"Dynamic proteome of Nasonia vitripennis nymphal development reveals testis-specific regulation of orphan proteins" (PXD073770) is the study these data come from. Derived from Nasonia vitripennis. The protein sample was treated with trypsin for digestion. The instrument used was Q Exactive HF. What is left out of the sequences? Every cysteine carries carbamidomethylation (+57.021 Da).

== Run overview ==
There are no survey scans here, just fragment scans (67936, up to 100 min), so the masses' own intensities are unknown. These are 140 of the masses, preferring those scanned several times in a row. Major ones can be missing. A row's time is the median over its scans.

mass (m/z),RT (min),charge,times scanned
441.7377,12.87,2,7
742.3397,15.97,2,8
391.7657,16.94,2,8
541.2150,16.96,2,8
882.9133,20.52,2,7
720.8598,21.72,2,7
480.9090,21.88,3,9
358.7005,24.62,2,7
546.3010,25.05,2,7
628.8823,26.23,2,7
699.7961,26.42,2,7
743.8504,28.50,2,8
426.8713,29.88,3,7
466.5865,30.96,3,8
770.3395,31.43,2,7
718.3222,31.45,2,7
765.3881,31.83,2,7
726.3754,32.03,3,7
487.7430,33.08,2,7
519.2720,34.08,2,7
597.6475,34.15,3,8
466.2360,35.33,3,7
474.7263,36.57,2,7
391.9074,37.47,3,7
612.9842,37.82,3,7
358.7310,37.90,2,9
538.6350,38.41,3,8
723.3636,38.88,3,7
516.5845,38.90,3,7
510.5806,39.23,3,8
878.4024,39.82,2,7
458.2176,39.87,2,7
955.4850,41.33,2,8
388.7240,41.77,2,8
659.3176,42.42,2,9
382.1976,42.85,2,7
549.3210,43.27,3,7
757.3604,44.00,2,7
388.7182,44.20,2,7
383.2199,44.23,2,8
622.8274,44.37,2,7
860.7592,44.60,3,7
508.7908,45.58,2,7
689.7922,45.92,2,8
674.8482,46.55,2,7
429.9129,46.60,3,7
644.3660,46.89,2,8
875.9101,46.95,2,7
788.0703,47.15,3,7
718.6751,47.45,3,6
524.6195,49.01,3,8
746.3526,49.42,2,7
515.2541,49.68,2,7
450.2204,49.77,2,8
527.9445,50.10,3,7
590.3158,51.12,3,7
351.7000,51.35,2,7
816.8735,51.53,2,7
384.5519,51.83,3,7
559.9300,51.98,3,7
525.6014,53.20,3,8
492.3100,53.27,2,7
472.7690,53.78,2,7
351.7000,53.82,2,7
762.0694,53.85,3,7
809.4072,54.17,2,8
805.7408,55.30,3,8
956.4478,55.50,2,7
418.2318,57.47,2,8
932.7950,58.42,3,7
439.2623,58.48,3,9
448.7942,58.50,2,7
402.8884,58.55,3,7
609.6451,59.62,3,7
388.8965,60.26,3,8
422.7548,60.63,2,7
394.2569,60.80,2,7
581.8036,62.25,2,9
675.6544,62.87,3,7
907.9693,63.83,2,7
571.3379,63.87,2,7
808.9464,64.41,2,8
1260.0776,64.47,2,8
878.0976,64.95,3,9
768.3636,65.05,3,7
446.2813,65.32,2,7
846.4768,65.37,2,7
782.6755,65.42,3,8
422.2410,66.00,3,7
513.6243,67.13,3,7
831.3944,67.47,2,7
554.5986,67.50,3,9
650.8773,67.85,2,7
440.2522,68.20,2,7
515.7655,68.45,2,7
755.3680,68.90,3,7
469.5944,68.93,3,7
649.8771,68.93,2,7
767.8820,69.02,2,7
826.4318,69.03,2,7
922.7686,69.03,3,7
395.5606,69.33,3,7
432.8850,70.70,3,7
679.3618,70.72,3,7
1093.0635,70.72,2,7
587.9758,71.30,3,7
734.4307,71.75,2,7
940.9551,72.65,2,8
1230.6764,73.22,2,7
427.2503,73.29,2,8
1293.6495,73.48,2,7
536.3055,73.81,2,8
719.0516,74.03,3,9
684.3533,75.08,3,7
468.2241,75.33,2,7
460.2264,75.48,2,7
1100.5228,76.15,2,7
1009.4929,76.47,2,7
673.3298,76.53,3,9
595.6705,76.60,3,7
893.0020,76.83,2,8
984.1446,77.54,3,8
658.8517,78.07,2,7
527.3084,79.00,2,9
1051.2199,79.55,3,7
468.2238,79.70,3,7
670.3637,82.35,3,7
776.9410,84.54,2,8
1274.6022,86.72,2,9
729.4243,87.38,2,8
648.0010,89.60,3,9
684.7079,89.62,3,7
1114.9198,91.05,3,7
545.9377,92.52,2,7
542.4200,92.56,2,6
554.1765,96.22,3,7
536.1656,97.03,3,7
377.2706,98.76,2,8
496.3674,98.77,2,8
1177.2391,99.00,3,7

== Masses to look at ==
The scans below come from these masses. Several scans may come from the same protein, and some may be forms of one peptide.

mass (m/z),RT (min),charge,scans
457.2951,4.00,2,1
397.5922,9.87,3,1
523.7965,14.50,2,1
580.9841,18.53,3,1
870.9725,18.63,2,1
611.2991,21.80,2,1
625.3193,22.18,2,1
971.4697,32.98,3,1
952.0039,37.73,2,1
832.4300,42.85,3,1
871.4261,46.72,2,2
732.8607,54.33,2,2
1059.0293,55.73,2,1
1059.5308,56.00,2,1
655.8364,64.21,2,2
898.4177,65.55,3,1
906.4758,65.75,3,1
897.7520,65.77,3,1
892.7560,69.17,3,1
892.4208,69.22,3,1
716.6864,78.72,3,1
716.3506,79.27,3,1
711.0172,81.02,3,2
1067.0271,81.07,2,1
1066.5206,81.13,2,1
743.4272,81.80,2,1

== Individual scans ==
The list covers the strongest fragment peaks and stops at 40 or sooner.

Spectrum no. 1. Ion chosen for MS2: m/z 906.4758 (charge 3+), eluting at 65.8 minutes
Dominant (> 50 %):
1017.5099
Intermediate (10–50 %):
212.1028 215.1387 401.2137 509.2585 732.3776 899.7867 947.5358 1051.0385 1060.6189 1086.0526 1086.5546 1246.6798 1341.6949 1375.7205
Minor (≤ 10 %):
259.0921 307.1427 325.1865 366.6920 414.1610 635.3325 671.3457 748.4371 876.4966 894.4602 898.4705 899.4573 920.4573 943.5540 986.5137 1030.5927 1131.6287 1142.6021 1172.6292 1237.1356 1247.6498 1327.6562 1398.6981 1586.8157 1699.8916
Putative IDs: {"VLDIHGIQALGEEPNIPSTPPHPER selected as M+1": "very high"}
From: Uncharacterized protein (A0A7M7QA66)
Fragment ions: 212.1028 (int. PN); 259.0921 (int. EE); 325.1865 (int. PNI); 366.6920 (y6(2+)); 401.2137 (y3); 509.2585 (y9(2+)); 635.3325 (y5); 671.3457 (y12(2+)); 732.3776 (y6); 748.4371 (b7); 876.4966 (b8); 920.4573 (y8); 947.5358 (b9); 1017.5099 (y9); 1060.6189 (b10); 1246.6798 (b12); 1341.6949 (y12); 1375.7205 (b13); 1586.8157 (b15); 1699.8916 (b16)

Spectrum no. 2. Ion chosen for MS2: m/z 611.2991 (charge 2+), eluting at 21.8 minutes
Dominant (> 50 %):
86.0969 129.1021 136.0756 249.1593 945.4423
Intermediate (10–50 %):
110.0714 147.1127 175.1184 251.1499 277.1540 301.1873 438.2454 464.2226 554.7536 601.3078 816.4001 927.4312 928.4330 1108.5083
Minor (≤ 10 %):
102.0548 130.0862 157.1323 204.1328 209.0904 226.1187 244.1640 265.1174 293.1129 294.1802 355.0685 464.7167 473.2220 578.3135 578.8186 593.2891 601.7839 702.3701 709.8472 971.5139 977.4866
Putative IDs: {"LYENTYHGPK": "very high"}
From: Uncharacterized protein (A0A7M7QA66)
Fragment ions: 86.0969 (immonium L/I); 102.0548 (immonium E); 110.0714 (immonium H); 129.1021 (y1-18); 130.0862 (y1-17); 136.0756 (immonium Y); 147.1127 (y1); 244.1640 (y2); 249.1593 (a2); 265.1174 (int. TY); 277.1540 (b2); 293.1129 (int. YE); 301.1873 (y3); 438.2454 (y4); 464.2226 (y8-18(2+)); 464.7167 (y8-17(2+)); 473.2220 (y8(2+)); 554.7536 (y9(2+)); 601.3078 (y5); 816.4001 (y7); 927.4312 (y8-18); 928.4330 (y8-18 iso1); 945.4423 (y8); 1108.5083 (y9)

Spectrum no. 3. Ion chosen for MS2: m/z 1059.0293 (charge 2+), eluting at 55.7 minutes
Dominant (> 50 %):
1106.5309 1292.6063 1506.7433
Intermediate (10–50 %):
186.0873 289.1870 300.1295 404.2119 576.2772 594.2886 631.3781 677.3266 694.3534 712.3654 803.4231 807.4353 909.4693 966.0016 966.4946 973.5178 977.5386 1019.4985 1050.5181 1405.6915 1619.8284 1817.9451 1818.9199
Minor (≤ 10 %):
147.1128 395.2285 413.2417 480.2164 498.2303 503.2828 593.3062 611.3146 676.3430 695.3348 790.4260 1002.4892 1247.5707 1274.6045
Putative IDs: {"ANNPTLTIWSSEGDKVDAAK": "very high"}
From: Menorin-like domain-containing protein (100115541, A0A7M7ILL9)
Fragment ions: 147.1128 (y1); 186.0873 (b2); 289.1870 (y3); 300.1295 (b3); 404.2119 (y4); 413.2417 (int. PTLT); 480.2164 (b5-18); 498.2303 (b5); 503.2828 (y5); 593.3062 (b6-18); 594.2886 (b6-17); 611.3146 (b6); 631.3781 (y6); 694.3534 (b7-18); 695.3348 (b7-17); 712.3654 (b7); 803.4231 (y8); 807.4353 (b8-18); 909.4693 (y17(2+)); 966.4946 (y18(2+)); 1019.4985 (y10); 1050.5181 (prec-17(2+)); 1106.5309 (y11); 1274.6045 (y12-18); 1292.6063 (y12); 1405.6915 (y13); 1506.7433 (y14); 1619.8284 (y15); 1817.9451 (y17)

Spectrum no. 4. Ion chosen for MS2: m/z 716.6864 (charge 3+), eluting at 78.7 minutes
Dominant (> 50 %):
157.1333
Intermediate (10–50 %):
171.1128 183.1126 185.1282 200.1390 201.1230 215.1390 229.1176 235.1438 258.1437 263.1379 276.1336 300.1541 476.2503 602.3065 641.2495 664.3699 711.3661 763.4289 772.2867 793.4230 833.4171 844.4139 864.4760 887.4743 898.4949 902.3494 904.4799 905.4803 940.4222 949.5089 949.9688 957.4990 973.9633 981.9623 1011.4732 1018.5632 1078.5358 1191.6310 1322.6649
Putative IDs: {"ALDSSDVHMIEADVVM[Oxidation]GTLK selected as M+1": "high"}
From: Menorin-like domain-containing protein (100115541, A0A7M7ILL9)
Fragment ions: 157.1333 (a2); 185.1282 (b2); 201.1230 (y4-17(2+)); 300.1541 (b3); 664.3699 (y6); 763.4289 (y7); 949.5089 (y9); 981.9623 (y18(2+)); 1078.5358 (y10); 1191.6310 (y11); 1322.6649 (y12)

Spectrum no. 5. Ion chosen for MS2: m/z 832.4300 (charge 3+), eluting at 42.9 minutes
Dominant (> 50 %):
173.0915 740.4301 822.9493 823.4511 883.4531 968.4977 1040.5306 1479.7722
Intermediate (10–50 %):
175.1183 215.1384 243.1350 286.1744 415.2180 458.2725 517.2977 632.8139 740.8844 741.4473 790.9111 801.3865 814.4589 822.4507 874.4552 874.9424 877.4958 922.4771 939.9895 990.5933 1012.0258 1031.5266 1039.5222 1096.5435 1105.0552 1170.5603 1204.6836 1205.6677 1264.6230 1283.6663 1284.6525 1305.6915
Putative IDs: unidentified

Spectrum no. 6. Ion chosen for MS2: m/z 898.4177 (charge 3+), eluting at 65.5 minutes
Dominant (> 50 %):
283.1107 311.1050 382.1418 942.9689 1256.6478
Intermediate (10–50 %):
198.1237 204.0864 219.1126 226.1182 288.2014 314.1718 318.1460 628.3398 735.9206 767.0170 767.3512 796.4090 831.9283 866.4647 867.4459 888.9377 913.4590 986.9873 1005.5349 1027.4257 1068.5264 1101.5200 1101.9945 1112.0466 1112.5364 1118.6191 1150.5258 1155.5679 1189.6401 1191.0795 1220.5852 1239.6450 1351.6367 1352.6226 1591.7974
Putative IDs: {"M[Oxidation]YASSYFYAPTHPTVEDQVELAR selected as M+2": "high"}
From: Uncharacterized protein (A0A7M7QA66)
Fragment ions: 283.1107 (a2); 311.1050 (b2); 314.1718 (int. ELA); 318.1460 (b3-64); 382.1418 (b3); 796.4090 (y14(2+)); 831.9283 (y15(2+)); 913.4590 (y16(2+)); 986.9873 (y17(2+)); 1068.5264 (y18(2+)); 1112.0466 (y19(2+)); 1155.5679 (y20(2+)); 1191.0795 (y21(2+)); 1239.6450 (y11-17); 1256.6478 (y11); 1591.7974 (y14)

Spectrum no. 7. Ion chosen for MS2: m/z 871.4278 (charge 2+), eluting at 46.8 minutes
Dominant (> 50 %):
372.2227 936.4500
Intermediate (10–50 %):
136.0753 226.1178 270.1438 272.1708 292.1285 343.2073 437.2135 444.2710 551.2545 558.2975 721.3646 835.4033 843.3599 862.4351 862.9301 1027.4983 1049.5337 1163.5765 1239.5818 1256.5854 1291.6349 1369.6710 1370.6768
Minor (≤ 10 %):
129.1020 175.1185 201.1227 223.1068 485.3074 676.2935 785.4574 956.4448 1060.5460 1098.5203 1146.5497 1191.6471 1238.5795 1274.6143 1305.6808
Putative IDs: {"ISSYQNLTNYNTAPR": "very high"}
From: Uncharacterized protein (A0A7M7QA66)
Fragment ions: 136.0753 (immonium Y); 175.1185 (y1); 201.1227 (b2); 270.1438 (b3-18); 272.1708 (y2); 292.1285 (int. YQ); 343.2073 (y3); 558.2975 (y5); 676.2935 (b6-17); 721.3646 (y6); 835.4033 (y7); 936.4500 (y8); 1049.5337 (y9); 1146.5497 (y10-17); 1163.5765 (y10); 1274.6143 (y11-17); 1291.6349 (y11)
Further peaks fit a co-eluting peptide: LGEHNYELAASALPQK, charge 2, m/z 870.95; its peaks: 372.2227 (y3); 437.2135 (b4); 485.3074 (y4); 551.2545 (b5); 843.3599 (b7); 956.4448 (b8); 1098.5203 (b10); 1256.5854 (b12); 1369.6710 (b13)

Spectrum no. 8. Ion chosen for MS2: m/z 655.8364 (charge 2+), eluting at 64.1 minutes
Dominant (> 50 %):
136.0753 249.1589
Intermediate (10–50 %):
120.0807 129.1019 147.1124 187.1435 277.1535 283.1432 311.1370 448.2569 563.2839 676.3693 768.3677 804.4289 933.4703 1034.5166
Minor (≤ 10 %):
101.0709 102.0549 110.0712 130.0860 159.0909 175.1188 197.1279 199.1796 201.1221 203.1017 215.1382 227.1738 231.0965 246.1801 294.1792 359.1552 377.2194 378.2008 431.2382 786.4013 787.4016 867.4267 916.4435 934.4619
Putative IDs: {"YLTEQIDAMVK": "very high"}
From: Menorin-like domain-containing protein (100115541, A0A7M7ILL9)
Fragment ions: 101.0709 (immonium Q); 102.0549 (immonium E); 129.1019 (y1-18); 130.0860 (y1-17); 136.0753 (immonium Y); 147.1124 (y1); 187.1435 (int. LT-28); 197.1279 (int. LT-18); 203.1017 (int. TE-28); 215.1382 (int. LT); 231.0965 (int. TE); 246.1801 (y2); 249.1589 (a2); 277.1535 (b2); 359.1552 (int. TEQ); 377.2194 (y3); 378.2008 (b3); 448.2569 (y4); 563.2839 (y5); 676.3693 (y6); 787.4016 (y7-17); 804.4289 (y7); 916.4435 (b8-18); 933.4703 (y8); 1034.5166 (y9)

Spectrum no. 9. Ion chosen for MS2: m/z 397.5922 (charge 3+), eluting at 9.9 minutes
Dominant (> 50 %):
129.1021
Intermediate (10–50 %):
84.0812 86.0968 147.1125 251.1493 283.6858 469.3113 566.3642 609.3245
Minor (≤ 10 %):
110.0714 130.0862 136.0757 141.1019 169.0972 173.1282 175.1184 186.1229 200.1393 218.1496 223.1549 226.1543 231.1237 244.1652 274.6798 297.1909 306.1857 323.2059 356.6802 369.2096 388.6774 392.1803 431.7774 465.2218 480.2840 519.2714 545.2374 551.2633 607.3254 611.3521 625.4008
Putative IDs: {"KSLPAKPPKPK": "very high"}
From: H15 domain-containing protein (A0A7M7LNB5)
Fragment ions: 84.0812 (immonium K-17); 86.0968 (immonium L/I); 129.1021 (y1-18); 130.0862 (y1-17); 147.1125 (y1); 226.1543 (y2-18); 244.1652 (y2); 283.6858 (y5(2+)); 297.1909 (int. PAK); 323.2059 (int. KPP); 369.2096 (int. SLPA); 431.7774 (y8(2+)); 469.3113 (y4); 480.2840 (b5-17); 566.3642 (y5); 625.4008 (b6)

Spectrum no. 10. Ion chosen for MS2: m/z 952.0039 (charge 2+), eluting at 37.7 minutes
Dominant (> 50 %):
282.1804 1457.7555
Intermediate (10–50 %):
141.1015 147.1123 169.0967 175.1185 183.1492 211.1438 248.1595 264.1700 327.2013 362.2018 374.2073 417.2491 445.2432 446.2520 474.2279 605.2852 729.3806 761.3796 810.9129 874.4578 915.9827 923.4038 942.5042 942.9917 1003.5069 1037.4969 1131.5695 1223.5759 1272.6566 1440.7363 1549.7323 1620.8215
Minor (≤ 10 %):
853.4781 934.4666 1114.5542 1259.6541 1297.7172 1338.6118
Putative IDs: {"APIYPTKQELGVNENTK selected as M+1": "very high"}
From: Uncharacterized protein (A0A7M7QA66)
Fragment ions: 141.1015 (a2); 147.1123 (y1); 169.0967 (b2); 183.1492 (int. PI-28); 211.1438 (int. PI); 248.1595 (y2); 264.1700 (b3-18); 282.1804 (b3); 327.2013 (int. PTK); 362.2018 (y3); 374.2073 (int. PIY); 417.2491 (a4); 445.2432 (b4); 605.2852 (y5); 729.3806 (y13(2+)); 761.3796 (y7); 810.9129 (y14(2+)); 874.4578 (y8); 915.9827 (y16(2+)); 942.9917 (prec-17(2+)); 1003.5069 (y9); 1131.5695 (y10); 1259.6541 (y11); 1297.7172 (b12); 1440.7363 (y13-17); 1457.7555 (y13); 1620.8215 (y14)

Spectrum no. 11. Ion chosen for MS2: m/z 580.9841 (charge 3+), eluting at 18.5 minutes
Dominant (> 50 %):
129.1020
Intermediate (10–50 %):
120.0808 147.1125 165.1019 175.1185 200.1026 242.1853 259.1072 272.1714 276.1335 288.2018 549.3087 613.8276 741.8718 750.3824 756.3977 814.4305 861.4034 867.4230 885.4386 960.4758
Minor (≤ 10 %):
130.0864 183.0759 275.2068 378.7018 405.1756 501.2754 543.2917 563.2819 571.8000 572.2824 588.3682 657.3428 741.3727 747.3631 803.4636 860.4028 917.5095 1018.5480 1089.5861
Putative IDs: {"IKWSHATNSQEALKK": "very high"}
From: Menorin-like domain-containing protein (100115541, A0A7M7ILL9)
Fragment ions: 129.1020 (y1-18); 130.0864 (y1-17); 147.1125 (y1); 242.1853 (b2); 275.2068 (y2); 543.2917 (y14(3+)); 588.3682 (y5); 613.8276 (y11(2+)); 657.3428 (y12(2+)); 741.3727 (y13-18(2+)); 741.8718 (y13-17(2+)); 750.3824 (y13(2+)); 803.4636 (y7); 814.4305 (y14(2+)); 917.5095 (y8); 1018.5480 (y9); 1089.5861 (y10)

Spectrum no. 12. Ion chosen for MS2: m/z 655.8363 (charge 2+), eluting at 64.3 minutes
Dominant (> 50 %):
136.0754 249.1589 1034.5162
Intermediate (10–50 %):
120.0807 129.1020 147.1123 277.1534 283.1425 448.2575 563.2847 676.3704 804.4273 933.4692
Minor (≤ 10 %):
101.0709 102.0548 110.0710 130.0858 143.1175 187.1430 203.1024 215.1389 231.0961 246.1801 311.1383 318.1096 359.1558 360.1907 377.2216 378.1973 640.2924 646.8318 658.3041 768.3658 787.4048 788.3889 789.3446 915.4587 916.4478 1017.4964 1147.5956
Same precursor as scan 8 and at about the same time. The peaks in common include that scan's y2, y3, y4, y5, y6, y7, y8 and y9.
Putative IDs: {"YLTEQIDAMVK": "very high"}
From: Menorin-like domain-containing protein (100115541, A0A7M7ILL9)
Fragment ions: 101.0709 (immonium Q); 102.0548 (immonium E); 129.1020 (y1-18); 130.0858 (y1-17); 136.0754 (immonium Y); 147.1123 (y1); 187.1430 (int. LT-28); 203.1024 (int. TE-28); 215.1389 (int. LT); 231.0961 (int. TE); 246.1801 (y2); 249.1589 (a2); 277.1534 (b2); 318.1096 (int. DAM); 359.1558 (int. TEQ); 360.1907 (b3-18); 377.2216 (y3); 378.1973 (b3); 448.2575 (y4); 563.2847 (y5); 646.8318 (prec-18(2+)); 676.3704 (y6); 787.4048 (y7-17); 804.4273 (y7); 915.4587 (y8-18); 916.4478 (b8-18); 933.4692 (y8); 1017.4964 (y9-17); 1034.5162 (y9); 1147.5956 (y10)

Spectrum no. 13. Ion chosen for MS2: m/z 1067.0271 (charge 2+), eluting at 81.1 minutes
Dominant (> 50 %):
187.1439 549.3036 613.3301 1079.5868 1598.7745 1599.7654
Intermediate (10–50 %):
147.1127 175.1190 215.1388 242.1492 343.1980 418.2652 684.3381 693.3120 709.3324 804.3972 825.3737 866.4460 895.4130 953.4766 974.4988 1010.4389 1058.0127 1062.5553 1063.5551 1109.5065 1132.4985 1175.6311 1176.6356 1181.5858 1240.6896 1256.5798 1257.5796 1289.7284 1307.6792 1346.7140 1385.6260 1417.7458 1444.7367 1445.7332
Putative IDs: {"ALDSSDVHMIEADVVMGTLK selected as M+2": "high"}
From: Menorin-like domain-containing protein (100115541, A0A7M7ILL9)
Fragment ions: 147.1127 (y1); 418.2652 (y4); 549.3036 (y5); 825.3737 (b8); 1062.5553 (y10); 1063.5551 (y10 iso1); 1175.6311 (y11); 1176.6356 (y11 iso1)

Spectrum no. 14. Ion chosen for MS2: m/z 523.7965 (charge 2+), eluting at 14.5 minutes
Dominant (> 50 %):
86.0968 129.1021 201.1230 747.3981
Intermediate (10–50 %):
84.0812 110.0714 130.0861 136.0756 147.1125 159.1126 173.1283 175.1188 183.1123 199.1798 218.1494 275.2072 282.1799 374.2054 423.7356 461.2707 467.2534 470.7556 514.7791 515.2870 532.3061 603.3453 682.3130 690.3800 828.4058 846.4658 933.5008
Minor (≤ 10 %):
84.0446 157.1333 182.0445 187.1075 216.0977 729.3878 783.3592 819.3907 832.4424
Putative IDs: {"LSVGSAAGEKK": "very high"}
From: H15 domain-containing protein (A0A7M7LNB5)
Fragment ions: 84.0446 (immonium E-18); 84.0812 (immonium K-17); 86.0968 (immonium L/I); 129.1021 (y1-18); 130.0861 (y1-17); 147.1125 (y1); 159.1126 (int. SV-28); 173.1283 (a2); 183.1123 (b2-18); 187.1075 (int. SV); 201.1230 (b2); 216.0977 (int. GSA); 275.2072 (y2); 282.1799 (b3-18); 374.2054 (y8(2+)); 423.7356 (y9(2+)); 461.2707 (y4); 467.2534 (y10(2+)); 532.3061 (y5); 603.3453 (y6); 690.3800 (y7); 729.3878 (y8-18); 747.3981 (y8); 846.4658 (y9); 933.5008 (y10)

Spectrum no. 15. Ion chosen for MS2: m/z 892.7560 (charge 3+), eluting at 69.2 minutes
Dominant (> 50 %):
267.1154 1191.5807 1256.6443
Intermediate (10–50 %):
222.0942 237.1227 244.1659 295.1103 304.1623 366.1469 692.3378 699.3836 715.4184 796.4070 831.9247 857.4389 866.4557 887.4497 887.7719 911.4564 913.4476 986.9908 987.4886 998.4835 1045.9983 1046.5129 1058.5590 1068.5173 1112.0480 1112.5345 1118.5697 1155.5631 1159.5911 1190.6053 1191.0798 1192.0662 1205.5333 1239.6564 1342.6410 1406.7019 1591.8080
Putative IDs: {"MYASSYFYAPTHPTVEDQVELAR selected as M+1": "very high"}
From: Uncharacterized protein (A0A7M7QA66)
Fragment ions: 267.1154 (a2); 295.1103 (b2); 366.1469 (b3); 715.4184 (y6); 796.4070 (y14(2+)); 831.9247 (y15(2+)); 913.4476 (y16(2+)); 986.9908 (y17(2+)); 987.4886 (y17(2+) iso1); 1058.5590 (y9); 1068.5173 (y18(2+)); 1112.0480 (y19(2+)); 1155.5631 (y20(2+)); 1159.5911 (y10); 1191.0798 (y21(2+)); 1191.5807 (y21(2+) iso1); 1256.6443 (y11); 1591.8080 (y14)

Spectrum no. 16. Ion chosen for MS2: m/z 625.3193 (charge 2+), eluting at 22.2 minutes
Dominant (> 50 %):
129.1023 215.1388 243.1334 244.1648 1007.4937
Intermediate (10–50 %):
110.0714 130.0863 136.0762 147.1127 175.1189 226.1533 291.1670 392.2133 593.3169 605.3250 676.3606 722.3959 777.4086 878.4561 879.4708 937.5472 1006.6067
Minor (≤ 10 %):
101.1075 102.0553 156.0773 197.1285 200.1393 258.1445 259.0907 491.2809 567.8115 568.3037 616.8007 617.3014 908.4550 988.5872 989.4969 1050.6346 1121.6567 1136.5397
Putative IDs: {"LEETTANVTSGK": "very high"}
From: Menorin-like domain-containing protein (100115541, A0A7M7ILL9)
Fragment ions: 101.1075 (immonium K); 102.0553 (immonium E); 129.1023 (y1-18); 130.0863 (y1-17); 147.1127 (y1); 215.1388 (a2); 243.1334 (b2); 259.0907 (int. EE); 291.1670 (y3); 392.2133 (y4); 491.2809 (y5); 605.3250 (y6); 616.8007 (prec-17(2+)); 617.3014 (prec-17(2+) iso1); 676.3606 (y7); 777.4086 (y8); 878.4561 (y9); 989.4969 (y10-18); 1007.4937 (y10); 1136.5397 (y11)

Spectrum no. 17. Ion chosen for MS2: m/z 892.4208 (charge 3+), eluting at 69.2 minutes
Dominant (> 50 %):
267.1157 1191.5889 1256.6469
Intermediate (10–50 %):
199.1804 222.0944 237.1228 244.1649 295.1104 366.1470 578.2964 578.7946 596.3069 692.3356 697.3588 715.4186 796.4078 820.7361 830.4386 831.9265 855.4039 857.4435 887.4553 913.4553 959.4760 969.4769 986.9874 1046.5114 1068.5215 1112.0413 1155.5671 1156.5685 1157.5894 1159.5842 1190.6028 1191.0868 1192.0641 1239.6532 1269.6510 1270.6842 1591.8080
Putative IDs: {"MYASSYFYAPTHPTVEDQVELAR": "very high"}
From: Uncharacterized protein (A0A7M7QA66)
Fragment ions: 267.1157 (a2); 295.1104 (b2); 366.1470 (b3); 697.3588 (y12(2+)); 715.4186 (y6); 796.4078 (y14(2+)); 830.4386 (y7); 831.9265 (y15(2+)); 913.4553 (y16(2+)); 959.4760 (y8); 986.9874 (y17(2+)); 1068.5215 (y18(2+)); 1112.0413 (y19(2+)); 1155.5671 (y20(2+)); 1159.5842 (y10); 1191.0868 (y21(2+)); 1191.5889 (y21(2+) iso1); 1256.6469 (y11); 1591.8080 (y14)

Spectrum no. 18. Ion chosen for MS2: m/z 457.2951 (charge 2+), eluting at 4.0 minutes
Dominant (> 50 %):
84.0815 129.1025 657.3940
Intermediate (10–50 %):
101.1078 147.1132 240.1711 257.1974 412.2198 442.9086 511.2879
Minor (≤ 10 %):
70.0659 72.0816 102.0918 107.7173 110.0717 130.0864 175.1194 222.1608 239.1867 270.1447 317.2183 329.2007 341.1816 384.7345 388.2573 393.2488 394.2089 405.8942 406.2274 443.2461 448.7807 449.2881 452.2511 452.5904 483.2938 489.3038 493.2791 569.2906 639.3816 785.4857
Putative IDs: {"KKPATAAVK": "very high"}
From: H15 domain-containing protein (A0A7M7LNB5)
Fragment ions: 70.0659 (immonium P); 72.0816 (immonium V); 84.0815 (immonium K-17); 101.1078 (a1); 129.1025 (y1-18); 130.0864 (y1-17); 147.1132 (y1); 239.1867 (b2-18); 240.1711 (b2-17); 257.1974 (b2); 270.1447 (int. PAT); 317.2183 (y3); 329.2007 (y7(2+)); 341.1816 (int. PATA); 384.7345 (y8-17(2+)); 388.2573 (y4); 393.2488 (y8(2+)); 412.2198 (int. PATAA); 448.7807 (prec-17(2+)); 489.3038 (y5); 511.2879 (int. PATAAV); 639.3816 (y7-18); 657.3940 (y7); 785.4857 (y8)

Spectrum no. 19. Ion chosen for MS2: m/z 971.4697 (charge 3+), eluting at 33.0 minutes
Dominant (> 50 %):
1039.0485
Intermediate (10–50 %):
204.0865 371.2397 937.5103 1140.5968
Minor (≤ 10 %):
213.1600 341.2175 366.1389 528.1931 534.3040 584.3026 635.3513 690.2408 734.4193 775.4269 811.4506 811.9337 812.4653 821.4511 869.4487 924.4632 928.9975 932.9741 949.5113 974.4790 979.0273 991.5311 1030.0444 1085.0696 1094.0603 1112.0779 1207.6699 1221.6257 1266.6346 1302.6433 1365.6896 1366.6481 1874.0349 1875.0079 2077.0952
Putative IDs: {"VIQDQKVN[Glycan:HexNAc2Hex3Fuc1]QSVTYPVR": "high"}
From: Menorin-like domain-containing protein (100115541, A0A7M7ILL9)
Fragment ions: 204.0865 (oxonium HexNAc); 213.1600 (b2); 341.2175 (b3); 366.1389 (oxonium HexHexNAc); 371.2397 (y3); 528.1931 (oxonium Hex2HexNAc); 534.3040 (y4); 584.3026 (b5); 635.3513 (y5); 734.4193 (y6); 821.4511 (y7); 937.5103 (Y0(2+)); 949.5113 (y8); 1039.0485 (Y1(2+)); 1112.0779 (Y1+Fuc(2+)); 1140.5968 (b10); 1221.6257 (Y3(2+)); 1302.6433 (Y4(2+)); 2077.0952 (Y1)

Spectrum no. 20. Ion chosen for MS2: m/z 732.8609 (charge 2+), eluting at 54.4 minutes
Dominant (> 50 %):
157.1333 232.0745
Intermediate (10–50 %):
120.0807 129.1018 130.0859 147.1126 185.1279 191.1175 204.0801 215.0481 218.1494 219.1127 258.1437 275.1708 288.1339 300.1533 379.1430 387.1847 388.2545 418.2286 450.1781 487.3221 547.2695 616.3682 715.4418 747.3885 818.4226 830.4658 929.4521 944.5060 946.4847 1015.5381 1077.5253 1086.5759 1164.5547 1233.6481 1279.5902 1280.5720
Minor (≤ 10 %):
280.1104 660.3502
Putative IDs: {"ACFAANDVEVLQK": "very high"}
From: Menorin-like domain-containing protein (100115541, A0A7M7ILL9)
Fragment ions: 120.0807 (immonium F); 129.1018 (y1-18); 130.0859 (y1-17); 147.1126 (y1); 191.1175 (int. FA-28); 204.0801 (a2); 219.1127 (int. FA); 232.0745 (b2); 258.1437 (y2-17); 275.1708 (y2); 379.1430 (b3); 388.2545 (y3); 450.1781 (b4); 487.3221 (y4); 616.3682 (y5); 715.4418 (y6); 830.4658 (y7); 944.5060 (y8); 1015.5381 (y9); 1086.5759 (y10); 1233.6481 (y11)
Further peaks fit a co-eluting peptide: ALDSMQASLEAEAK, charge 2, m/z 732.36; its peaks: 185.1279 (b2); 218.1494 (y2); 300.1533 (b3); 387.1847 (b4); 418.2286 (y4); 547.2695 (y5); 660.3502 (y6); 747.3885 (y7); 818.4226 (y8); 946.4847 (y9); 1077.5253 (y10); 1164.5547 (y11)

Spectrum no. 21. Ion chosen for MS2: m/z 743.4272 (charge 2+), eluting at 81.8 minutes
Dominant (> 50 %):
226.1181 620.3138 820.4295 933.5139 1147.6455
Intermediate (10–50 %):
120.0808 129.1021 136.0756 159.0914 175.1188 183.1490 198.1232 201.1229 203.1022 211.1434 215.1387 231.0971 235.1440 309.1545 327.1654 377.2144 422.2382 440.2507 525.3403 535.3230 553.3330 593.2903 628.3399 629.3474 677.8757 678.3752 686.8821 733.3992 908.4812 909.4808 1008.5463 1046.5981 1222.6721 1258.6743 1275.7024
Putative IDs: {"LPQTLLSIGWTTR": "very high"}
From: Menorin-like domain-containing protein (100115541, A0A7M7ILL9)
Fragment ions: 159.0914 (immonium W); 175.1188 (y1); 183.1490 (a2); 198.1232 (int. PQ-28); 201.1229 (int. LS); 203.1022 (int. TT); 211.1434 (b2); 215.1387 (int. TL); 226.1181 (int. PQ); 309.1545 (int. PQT-18); 327.1654 (int. PQT); 377.2144 (y3); 422.2382 (b4-18); 440.2507 (b4); 525.3403 (a5); 535.3230 (b5-18); 553.3330 (b5); 620.3138 (y5); 629.3474 (y11-18(2+)); 677.8757 (y12-18(2+)); 678.3752 (y12-17(2+)); 686.8821 (y12(2+)); 733.3992 (y6); 820.4295 (y7); 933.5139 (y8); 1046.5981 (y9); 1147.6455 (y10); 1258.6743 (y11-17); 1275.7024 (y11)

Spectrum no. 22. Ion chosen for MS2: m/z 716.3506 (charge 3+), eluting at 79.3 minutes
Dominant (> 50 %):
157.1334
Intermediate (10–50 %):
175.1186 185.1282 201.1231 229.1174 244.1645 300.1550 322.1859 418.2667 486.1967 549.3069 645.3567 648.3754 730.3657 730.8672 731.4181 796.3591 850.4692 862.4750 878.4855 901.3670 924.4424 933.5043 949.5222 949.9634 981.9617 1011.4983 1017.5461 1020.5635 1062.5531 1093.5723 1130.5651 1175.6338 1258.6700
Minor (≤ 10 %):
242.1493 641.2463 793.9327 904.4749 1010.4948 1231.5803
Putative IDs: {"ALDSSDVHM[Oxidation]IEADVVMGTLK": "very high"}
From: Menorin-like domain-containing protein (100115541, A0A7M7ILL9)
Fragment ions: 157.1334 (a2); 185.1282 (b2); 201.1231 (y4-17(2+)); 229.1174 (int. LD); 300.1550 (b3); 418.2667 (y4); 549.3069 (y5); 648.3754 (y6); 730.3657 (y13(2+)); 730.8672 (y13(2+) iso1); 862.4750 (y8); 924.4424 (y17(2+)); 933.5043 (y9); 949.9634 (y18-64(2+)); 981.9617 (y18(2+)); 1062.5531 (y10); 1175.6338 (y11); 1258.6700 (y12-64)

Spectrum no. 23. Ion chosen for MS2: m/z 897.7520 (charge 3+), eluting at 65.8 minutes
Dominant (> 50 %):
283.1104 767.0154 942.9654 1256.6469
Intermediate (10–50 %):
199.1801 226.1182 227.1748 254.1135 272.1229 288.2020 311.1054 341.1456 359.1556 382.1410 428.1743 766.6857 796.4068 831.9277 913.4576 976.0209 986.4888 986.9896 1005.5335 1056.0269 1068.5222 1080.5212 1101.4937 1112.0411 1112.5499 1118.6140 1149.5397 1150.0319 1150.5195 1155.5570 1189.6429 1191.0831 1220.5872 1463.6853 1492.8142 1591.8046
Relative to scan 17, the neutral mass is about 15.99 Da heavier. Shared peaks include scan 17's y14(2+), y15(2+), y16(2+), y17(2+), y18(2+), y19(2+), y20(2+) and y21(2+). Moved by the same mass: scan 17's b2 to 311.1054, b3 to 382.1410.
Putative IDs: {"M[Oxidation]YASSYFYAPTHPTVEDQVELAR": "high"}
From: Uncharacterized protein (A0A7M7QA66)
Fragment ions: 283.1104 (a2); 311.1054 (b2); 382.1410 (b3); 796.4068 (y14(2+)); 831.9277 (y15(2+)); 913.4576 (y16(2+)); 986.9896 (y17(2+)); 1068.5222 (y18(2+)); 1112.0411 (y19(2+)); 1112.5499 (y19(2+) iso1); 1155.5570 (y20(2+)); 1191.0831 (y21(2+)); 1256.6469 (y11); 1591.8046 (y14)

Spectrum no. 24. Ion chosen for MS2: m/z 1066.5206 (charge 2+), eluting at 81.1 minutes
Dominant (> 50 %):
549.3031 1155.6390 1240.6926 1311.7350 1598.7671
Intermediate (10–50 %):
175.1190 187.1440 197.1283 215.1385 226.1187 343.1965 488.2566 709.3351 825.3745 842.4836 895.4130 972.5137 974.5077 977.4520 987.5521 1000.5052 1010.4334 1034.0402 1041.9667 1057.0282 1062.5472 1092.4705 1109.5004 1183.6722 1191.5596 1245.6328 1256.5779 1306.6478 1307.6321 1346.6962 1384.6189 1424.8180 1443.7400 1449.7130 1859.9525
Putative IDs: {"ALDSSDVHMIEADVVMGTLK selected as M+1": "moderate"}
From: Menorin-like domain-containing protein (100115541, A0A7M7ILL9), if the peptide is right
Fragment ions: 549.3031 (y5); 825.3745 (b8); 1057.0282 (prec-18(2+)); 1062.5472 (y10); 1384.6189 (b13); 1443.7400 (y13)

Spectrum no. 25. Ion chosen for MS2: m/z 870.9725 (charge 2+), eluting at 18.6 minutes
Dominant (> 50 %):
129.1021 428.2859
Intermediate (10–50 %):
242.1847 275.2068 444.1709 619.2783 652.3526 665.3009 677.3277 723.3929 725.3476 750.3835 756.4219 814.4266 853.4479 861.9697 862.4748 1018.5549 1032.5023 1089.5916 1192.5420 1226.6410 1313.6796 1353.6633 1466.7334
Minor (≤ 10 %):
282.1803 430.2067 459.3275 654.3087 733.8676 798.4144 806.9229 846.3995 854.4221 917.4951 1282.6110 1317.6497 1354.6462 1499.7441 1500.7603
The same neutral mass as scan 11, at another charge and at about the same time. The peaks in common include scan 11's b2, y2, y8, y9, y10, y13(2+) and y14(2+).
Putative IDs: {"IKWSHATNSQEALKK": "very high"}
From: Menorin-like domain-containing protein (100115541, A0A7M7ILL9)
Fragment ions: 129.1021 (y1-18); 242.1847 (b2); 275.2068 (y2); 459.3275 (y4); 652.3526 (b5); 677.3277 (b12(2+)); 723.3929 (b6); 725.3476 (b13-17(2+)); 733.8676 (b13(2+)); 750.3835 (y13(2+)); 814.4266 (y14(2+)); 861.9697 (prec-18(2+)); 862.4748 (prec-18(2+) iso1); 917.4951 (y8); 1018.5549 (y9); 1089.5916 (y10); 1226.6410 (y11); 1282.6110 (b11); 1313.6796 (y12); 1353.6633 (b12); 1466.7334 (b13); 1499.7441 (y13); 1500.7603 (y13 iso1)

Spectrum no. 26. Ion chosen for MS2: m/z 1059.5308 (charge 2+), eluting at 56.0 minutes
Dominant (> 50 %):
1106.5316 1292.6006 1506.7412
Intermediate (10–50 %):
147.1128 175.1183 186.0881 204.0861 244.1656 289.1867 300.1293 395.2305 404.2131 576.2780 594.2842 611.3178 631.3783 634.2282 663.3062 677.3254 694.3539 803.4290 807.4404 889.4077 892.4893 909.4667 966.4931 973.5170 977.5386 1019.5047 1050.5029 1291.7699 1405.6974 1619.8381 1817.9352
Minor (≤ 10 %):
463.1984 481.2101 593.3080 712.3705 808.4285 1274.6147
Putative IDs: {"ANNPTLTIWSSEGDKVDAAK selected as M+1": "very high"}
From: Menorin-like domain-containing protein (100115541, A0A7M7ILL9)
Fragment ions: 147.1128 (y1); 186.0881 (b2); 289.1867 (y3); 300.1293 (b3); 404.2131 (y4); 481.2101 (b5-17); 593.3080 (b6-18); 594.2842 (b6-17); 611.3178 (b6); 631.3783 (y6); 694.3539 (b7-18); 712.3705 (b7); 803.4290 (y8); 807.4404 (b8-18); 808.4285 (b8-17); 909.4667 (y17(2+)); 966.4931 (y18(2+)); 1019.5047 (y10); 1050.5029 (prec-17(2+)); 1106.5316 (y11); 1274.6147 (y12-18); 1292.6006 (y12); 1405.6974 (y13); 1506.7412 (y14); 1619.8381 (y15); 1817.9352 (y17)

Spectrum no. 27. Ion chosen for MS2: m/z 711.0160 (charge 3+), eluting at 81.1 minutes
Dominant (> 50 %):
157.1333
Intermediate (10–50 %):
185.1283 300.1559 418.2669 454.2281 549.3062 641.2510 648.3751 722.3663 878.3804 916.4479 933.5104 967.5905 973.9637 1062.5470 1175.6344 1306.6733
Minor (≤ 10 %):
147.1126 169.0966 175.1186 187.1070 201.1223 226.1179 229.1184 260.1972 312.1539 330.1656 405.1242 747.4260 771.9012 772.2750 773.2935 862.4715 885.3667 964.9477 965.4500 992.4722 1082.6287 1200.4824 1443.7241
Against scan 22, this peptide measures about 16.00 Da lighter. Recurring here: that scan's b3, y4, y5, y6, y8, y9, y10 and y11. Shifted by that mass, divided by the ion's charge: scan 22's y13(2+) to 722.3663, y17(2+) to 916.4479, y18(2+) to 973.9637.
Putative IDs: {"ALDSSDVHMIEADVVMGTLK": "very high"}
From: Menorin-like domain-containing protein (100115541, A0A7M7ILL9)
Fragment ions: 147.1126 (y1); 157.1333 (a2); 185.1283 (b2); 201.1223 (y4-17(2+)); 229.1184 (int. LD); 260.1972 (y2); 300.1559 (b3); 405.1242 (int. DSSD); 418.2669 (y4); 549.3062 (y5); 648.3751 (y6); 722.3663 (y13(2+)); 771.9012 (y14(2+)); 862.4715 (y8); 916.4479 (y17(2+)); 933.5104 (y9); 964.9477 (y18-18(2+)); 965.4500 (y18-17(2+)); 973.9637 (y18(2+)); 1062.5470 (y10); 1175.6344 (y11); 1306.6733 (y12); 1443.7241 (y13)

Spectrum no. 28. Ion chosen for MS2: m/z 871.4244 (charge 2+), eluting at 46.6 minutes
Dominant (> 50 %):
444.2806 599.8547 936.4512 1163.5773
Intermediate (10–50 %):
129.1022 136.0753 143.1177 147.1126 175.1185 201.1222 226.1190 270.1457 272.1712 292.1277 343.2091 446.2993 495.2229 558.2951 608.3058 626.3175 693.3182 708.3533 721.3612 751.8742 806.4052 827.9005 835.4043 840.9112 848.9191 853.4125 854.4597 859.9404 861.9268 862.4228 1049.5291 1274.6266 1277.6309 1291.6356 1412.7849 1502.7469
The same precursor as scan 7 and at about the same time. The peaks in common include scan 7's y3, y5, y6, y7, y8, y9, y10 and y11.
Putative IDs: {"ISSYQNLTNYNTAPR": "high"}
From: Uncharacterized protein (A0A7M7QA66)
Fragment ions: 136.0753 (immonium Y); 175.1185 (y1); 201.1222 (b2); 270.1457 (b3-18); 272.1712 (y2); 292.1277 (int. YQ); 343.2091 (y3); 558.2951 (y5); 693.3182 (b6); 721.3612 (y6); 806.4052 (b7); 835.4043 (y7); 862.4228 (prec-18(2+)); 936.4512 (y8); 1049.5291 (y9); 1163.5773 (y10); 1291.6356 (y11)

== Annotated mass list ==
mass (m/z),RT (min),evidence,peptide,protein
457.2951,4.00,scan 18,KKPATAAVK,H15 domain-containing protein (A0A7M7LNB5)
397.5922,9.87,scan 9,KSLPAKPPKPK,H15 domain-containing protein (A0A7M7LNB5)
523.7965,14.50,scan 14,LSVGSAAGEKK,H15 domain-containing protein (A0A7M7LNB5)
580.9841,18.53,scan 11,IKWSHATNSQEALKK,Menorin-like domain-containing protein (A0A7M7ILL9)
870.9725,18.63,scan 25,IKWSHATNSQEALKK,Menorin-like domain-containing protein (A0A7M7ILL9)
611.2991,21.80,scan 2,LYENTYHGPK,Uncharacterized protein (A0A7M7QA66)
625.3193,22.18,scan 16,LEETTANVTSGK,Menorin-like domain-containing protein (A0A7M7ILL9)
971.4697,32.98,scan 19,VIQDQKVN[Glycan:HexNAc2Hex3Fuc1]QSVTYPVR,Menorin-like domain-containing protein (A0A7M7ILL9)
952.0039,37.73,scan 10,APIYPTKQELGVNENTK selected as M+1,Uncharacterized protein (A0A7M7QA66)
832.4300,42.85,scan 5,unassigned,-
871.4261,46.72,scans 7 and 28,ISSYQNLTNYNTAPR,Uncharacterized protein (A0A7M7QA66)
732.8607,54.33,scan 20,ACFAANDVEVLQK,Menorin-like domain-containing protein (A0A7M7ILL9)
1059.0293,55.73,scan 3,ANNPTLTIWSSEGDKVDAAK,Menorin-like domain-containing protein (A0A7M7ILL9)
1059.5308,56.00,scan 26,ANNPTLTIWSSEGDKVDAAK selected as M+1,Menorin-like domain-containing protein (A0A7M7ILL9)
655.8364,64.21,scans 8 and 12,YLTEQIDAMVK,Menorin-like domain-containing protein (A0A7M7ILL9)
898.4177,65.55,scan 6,M[Oxidation]YASSYFYAPTHPTVEDQVELAR selected as M+2,Uncharacterized protein (A0A7M7QA66)
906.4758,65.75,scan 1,VLDIHGIQALGEEPNIPSTPPHPER selected as M+1,Uncharacterized protein (A0A7M7QA66)
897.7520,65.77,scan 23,M[Oxidation]YASSYFYAPTHPTVEDQVELAR,Uncharacterized protein (A0A7M7QA66)
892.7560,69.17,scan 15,MYASSYFYAPTHPTVEDQVELAR selected as M+1,Uncharacterized protein (A0A7M7QA66)
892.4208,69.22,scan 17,MYASSYFYAPTHPTVEDQVELAR,Uncharacterized protein (A0A7M7QA66)
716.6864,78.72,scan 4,ALDSSDVHMIEADVVM[Oxidation]GTLK selected as M+1,Menorin-like domain-containing protein (A0A7M7ILL9)
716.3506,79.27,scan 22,ALDSSDVHM[Oxidation]IEADVVMGTLK,Menorin-like domain-containing protein (A0A7M7ILL9)
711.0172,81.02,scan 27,ALDSSDVHMIEADVVMGTLK,Menorin-like domain-containing protein (A0A7M7ILL9)
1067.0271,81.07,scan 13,ALDSSDVHMIEADVVMGTLK selected as M+2,Menorin-like domain-containing protein (A0A7M7ILL9)
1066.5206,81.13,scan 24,ALDSSDVHMIEADVVMGTLK selected as M+1 (uncertain),"Menorin-like domain-containing protein (A0A7M7ILL9), if the peptide is right"
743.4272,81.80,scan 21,LPQTLLSIGWTTR,Menorin-like domain-containing protein (A0A7M7ILL9)

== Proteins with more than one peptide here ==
- Scans 1, 2, 6, 7, 10, 15, 17, 23 and 28: 5 peptides of Uncharacterized protein (A0A7M7QA66). These scans cover residues 201-223, 287-311, 358-374 and 830-854 of its 881 residues.
- Scans 3, 4, 8, 11, 12, 13, 16, 19, 20, 21, 22, 25, 26 and 27: 8 peptides of Menorin-like domain-containing protein (100115541, A0A7M7ILL9). These scans cover residues 38-72, 170-234 and 241-260 of its 315 residues. Scan 24 may belong here too.
- Scans 9, 14 and 18: 3 peptides of H15 domain-containing protein (A0A7M7LNB5). These scans cover residues 92-102, 119-127 and 139-149 of its 163 residues.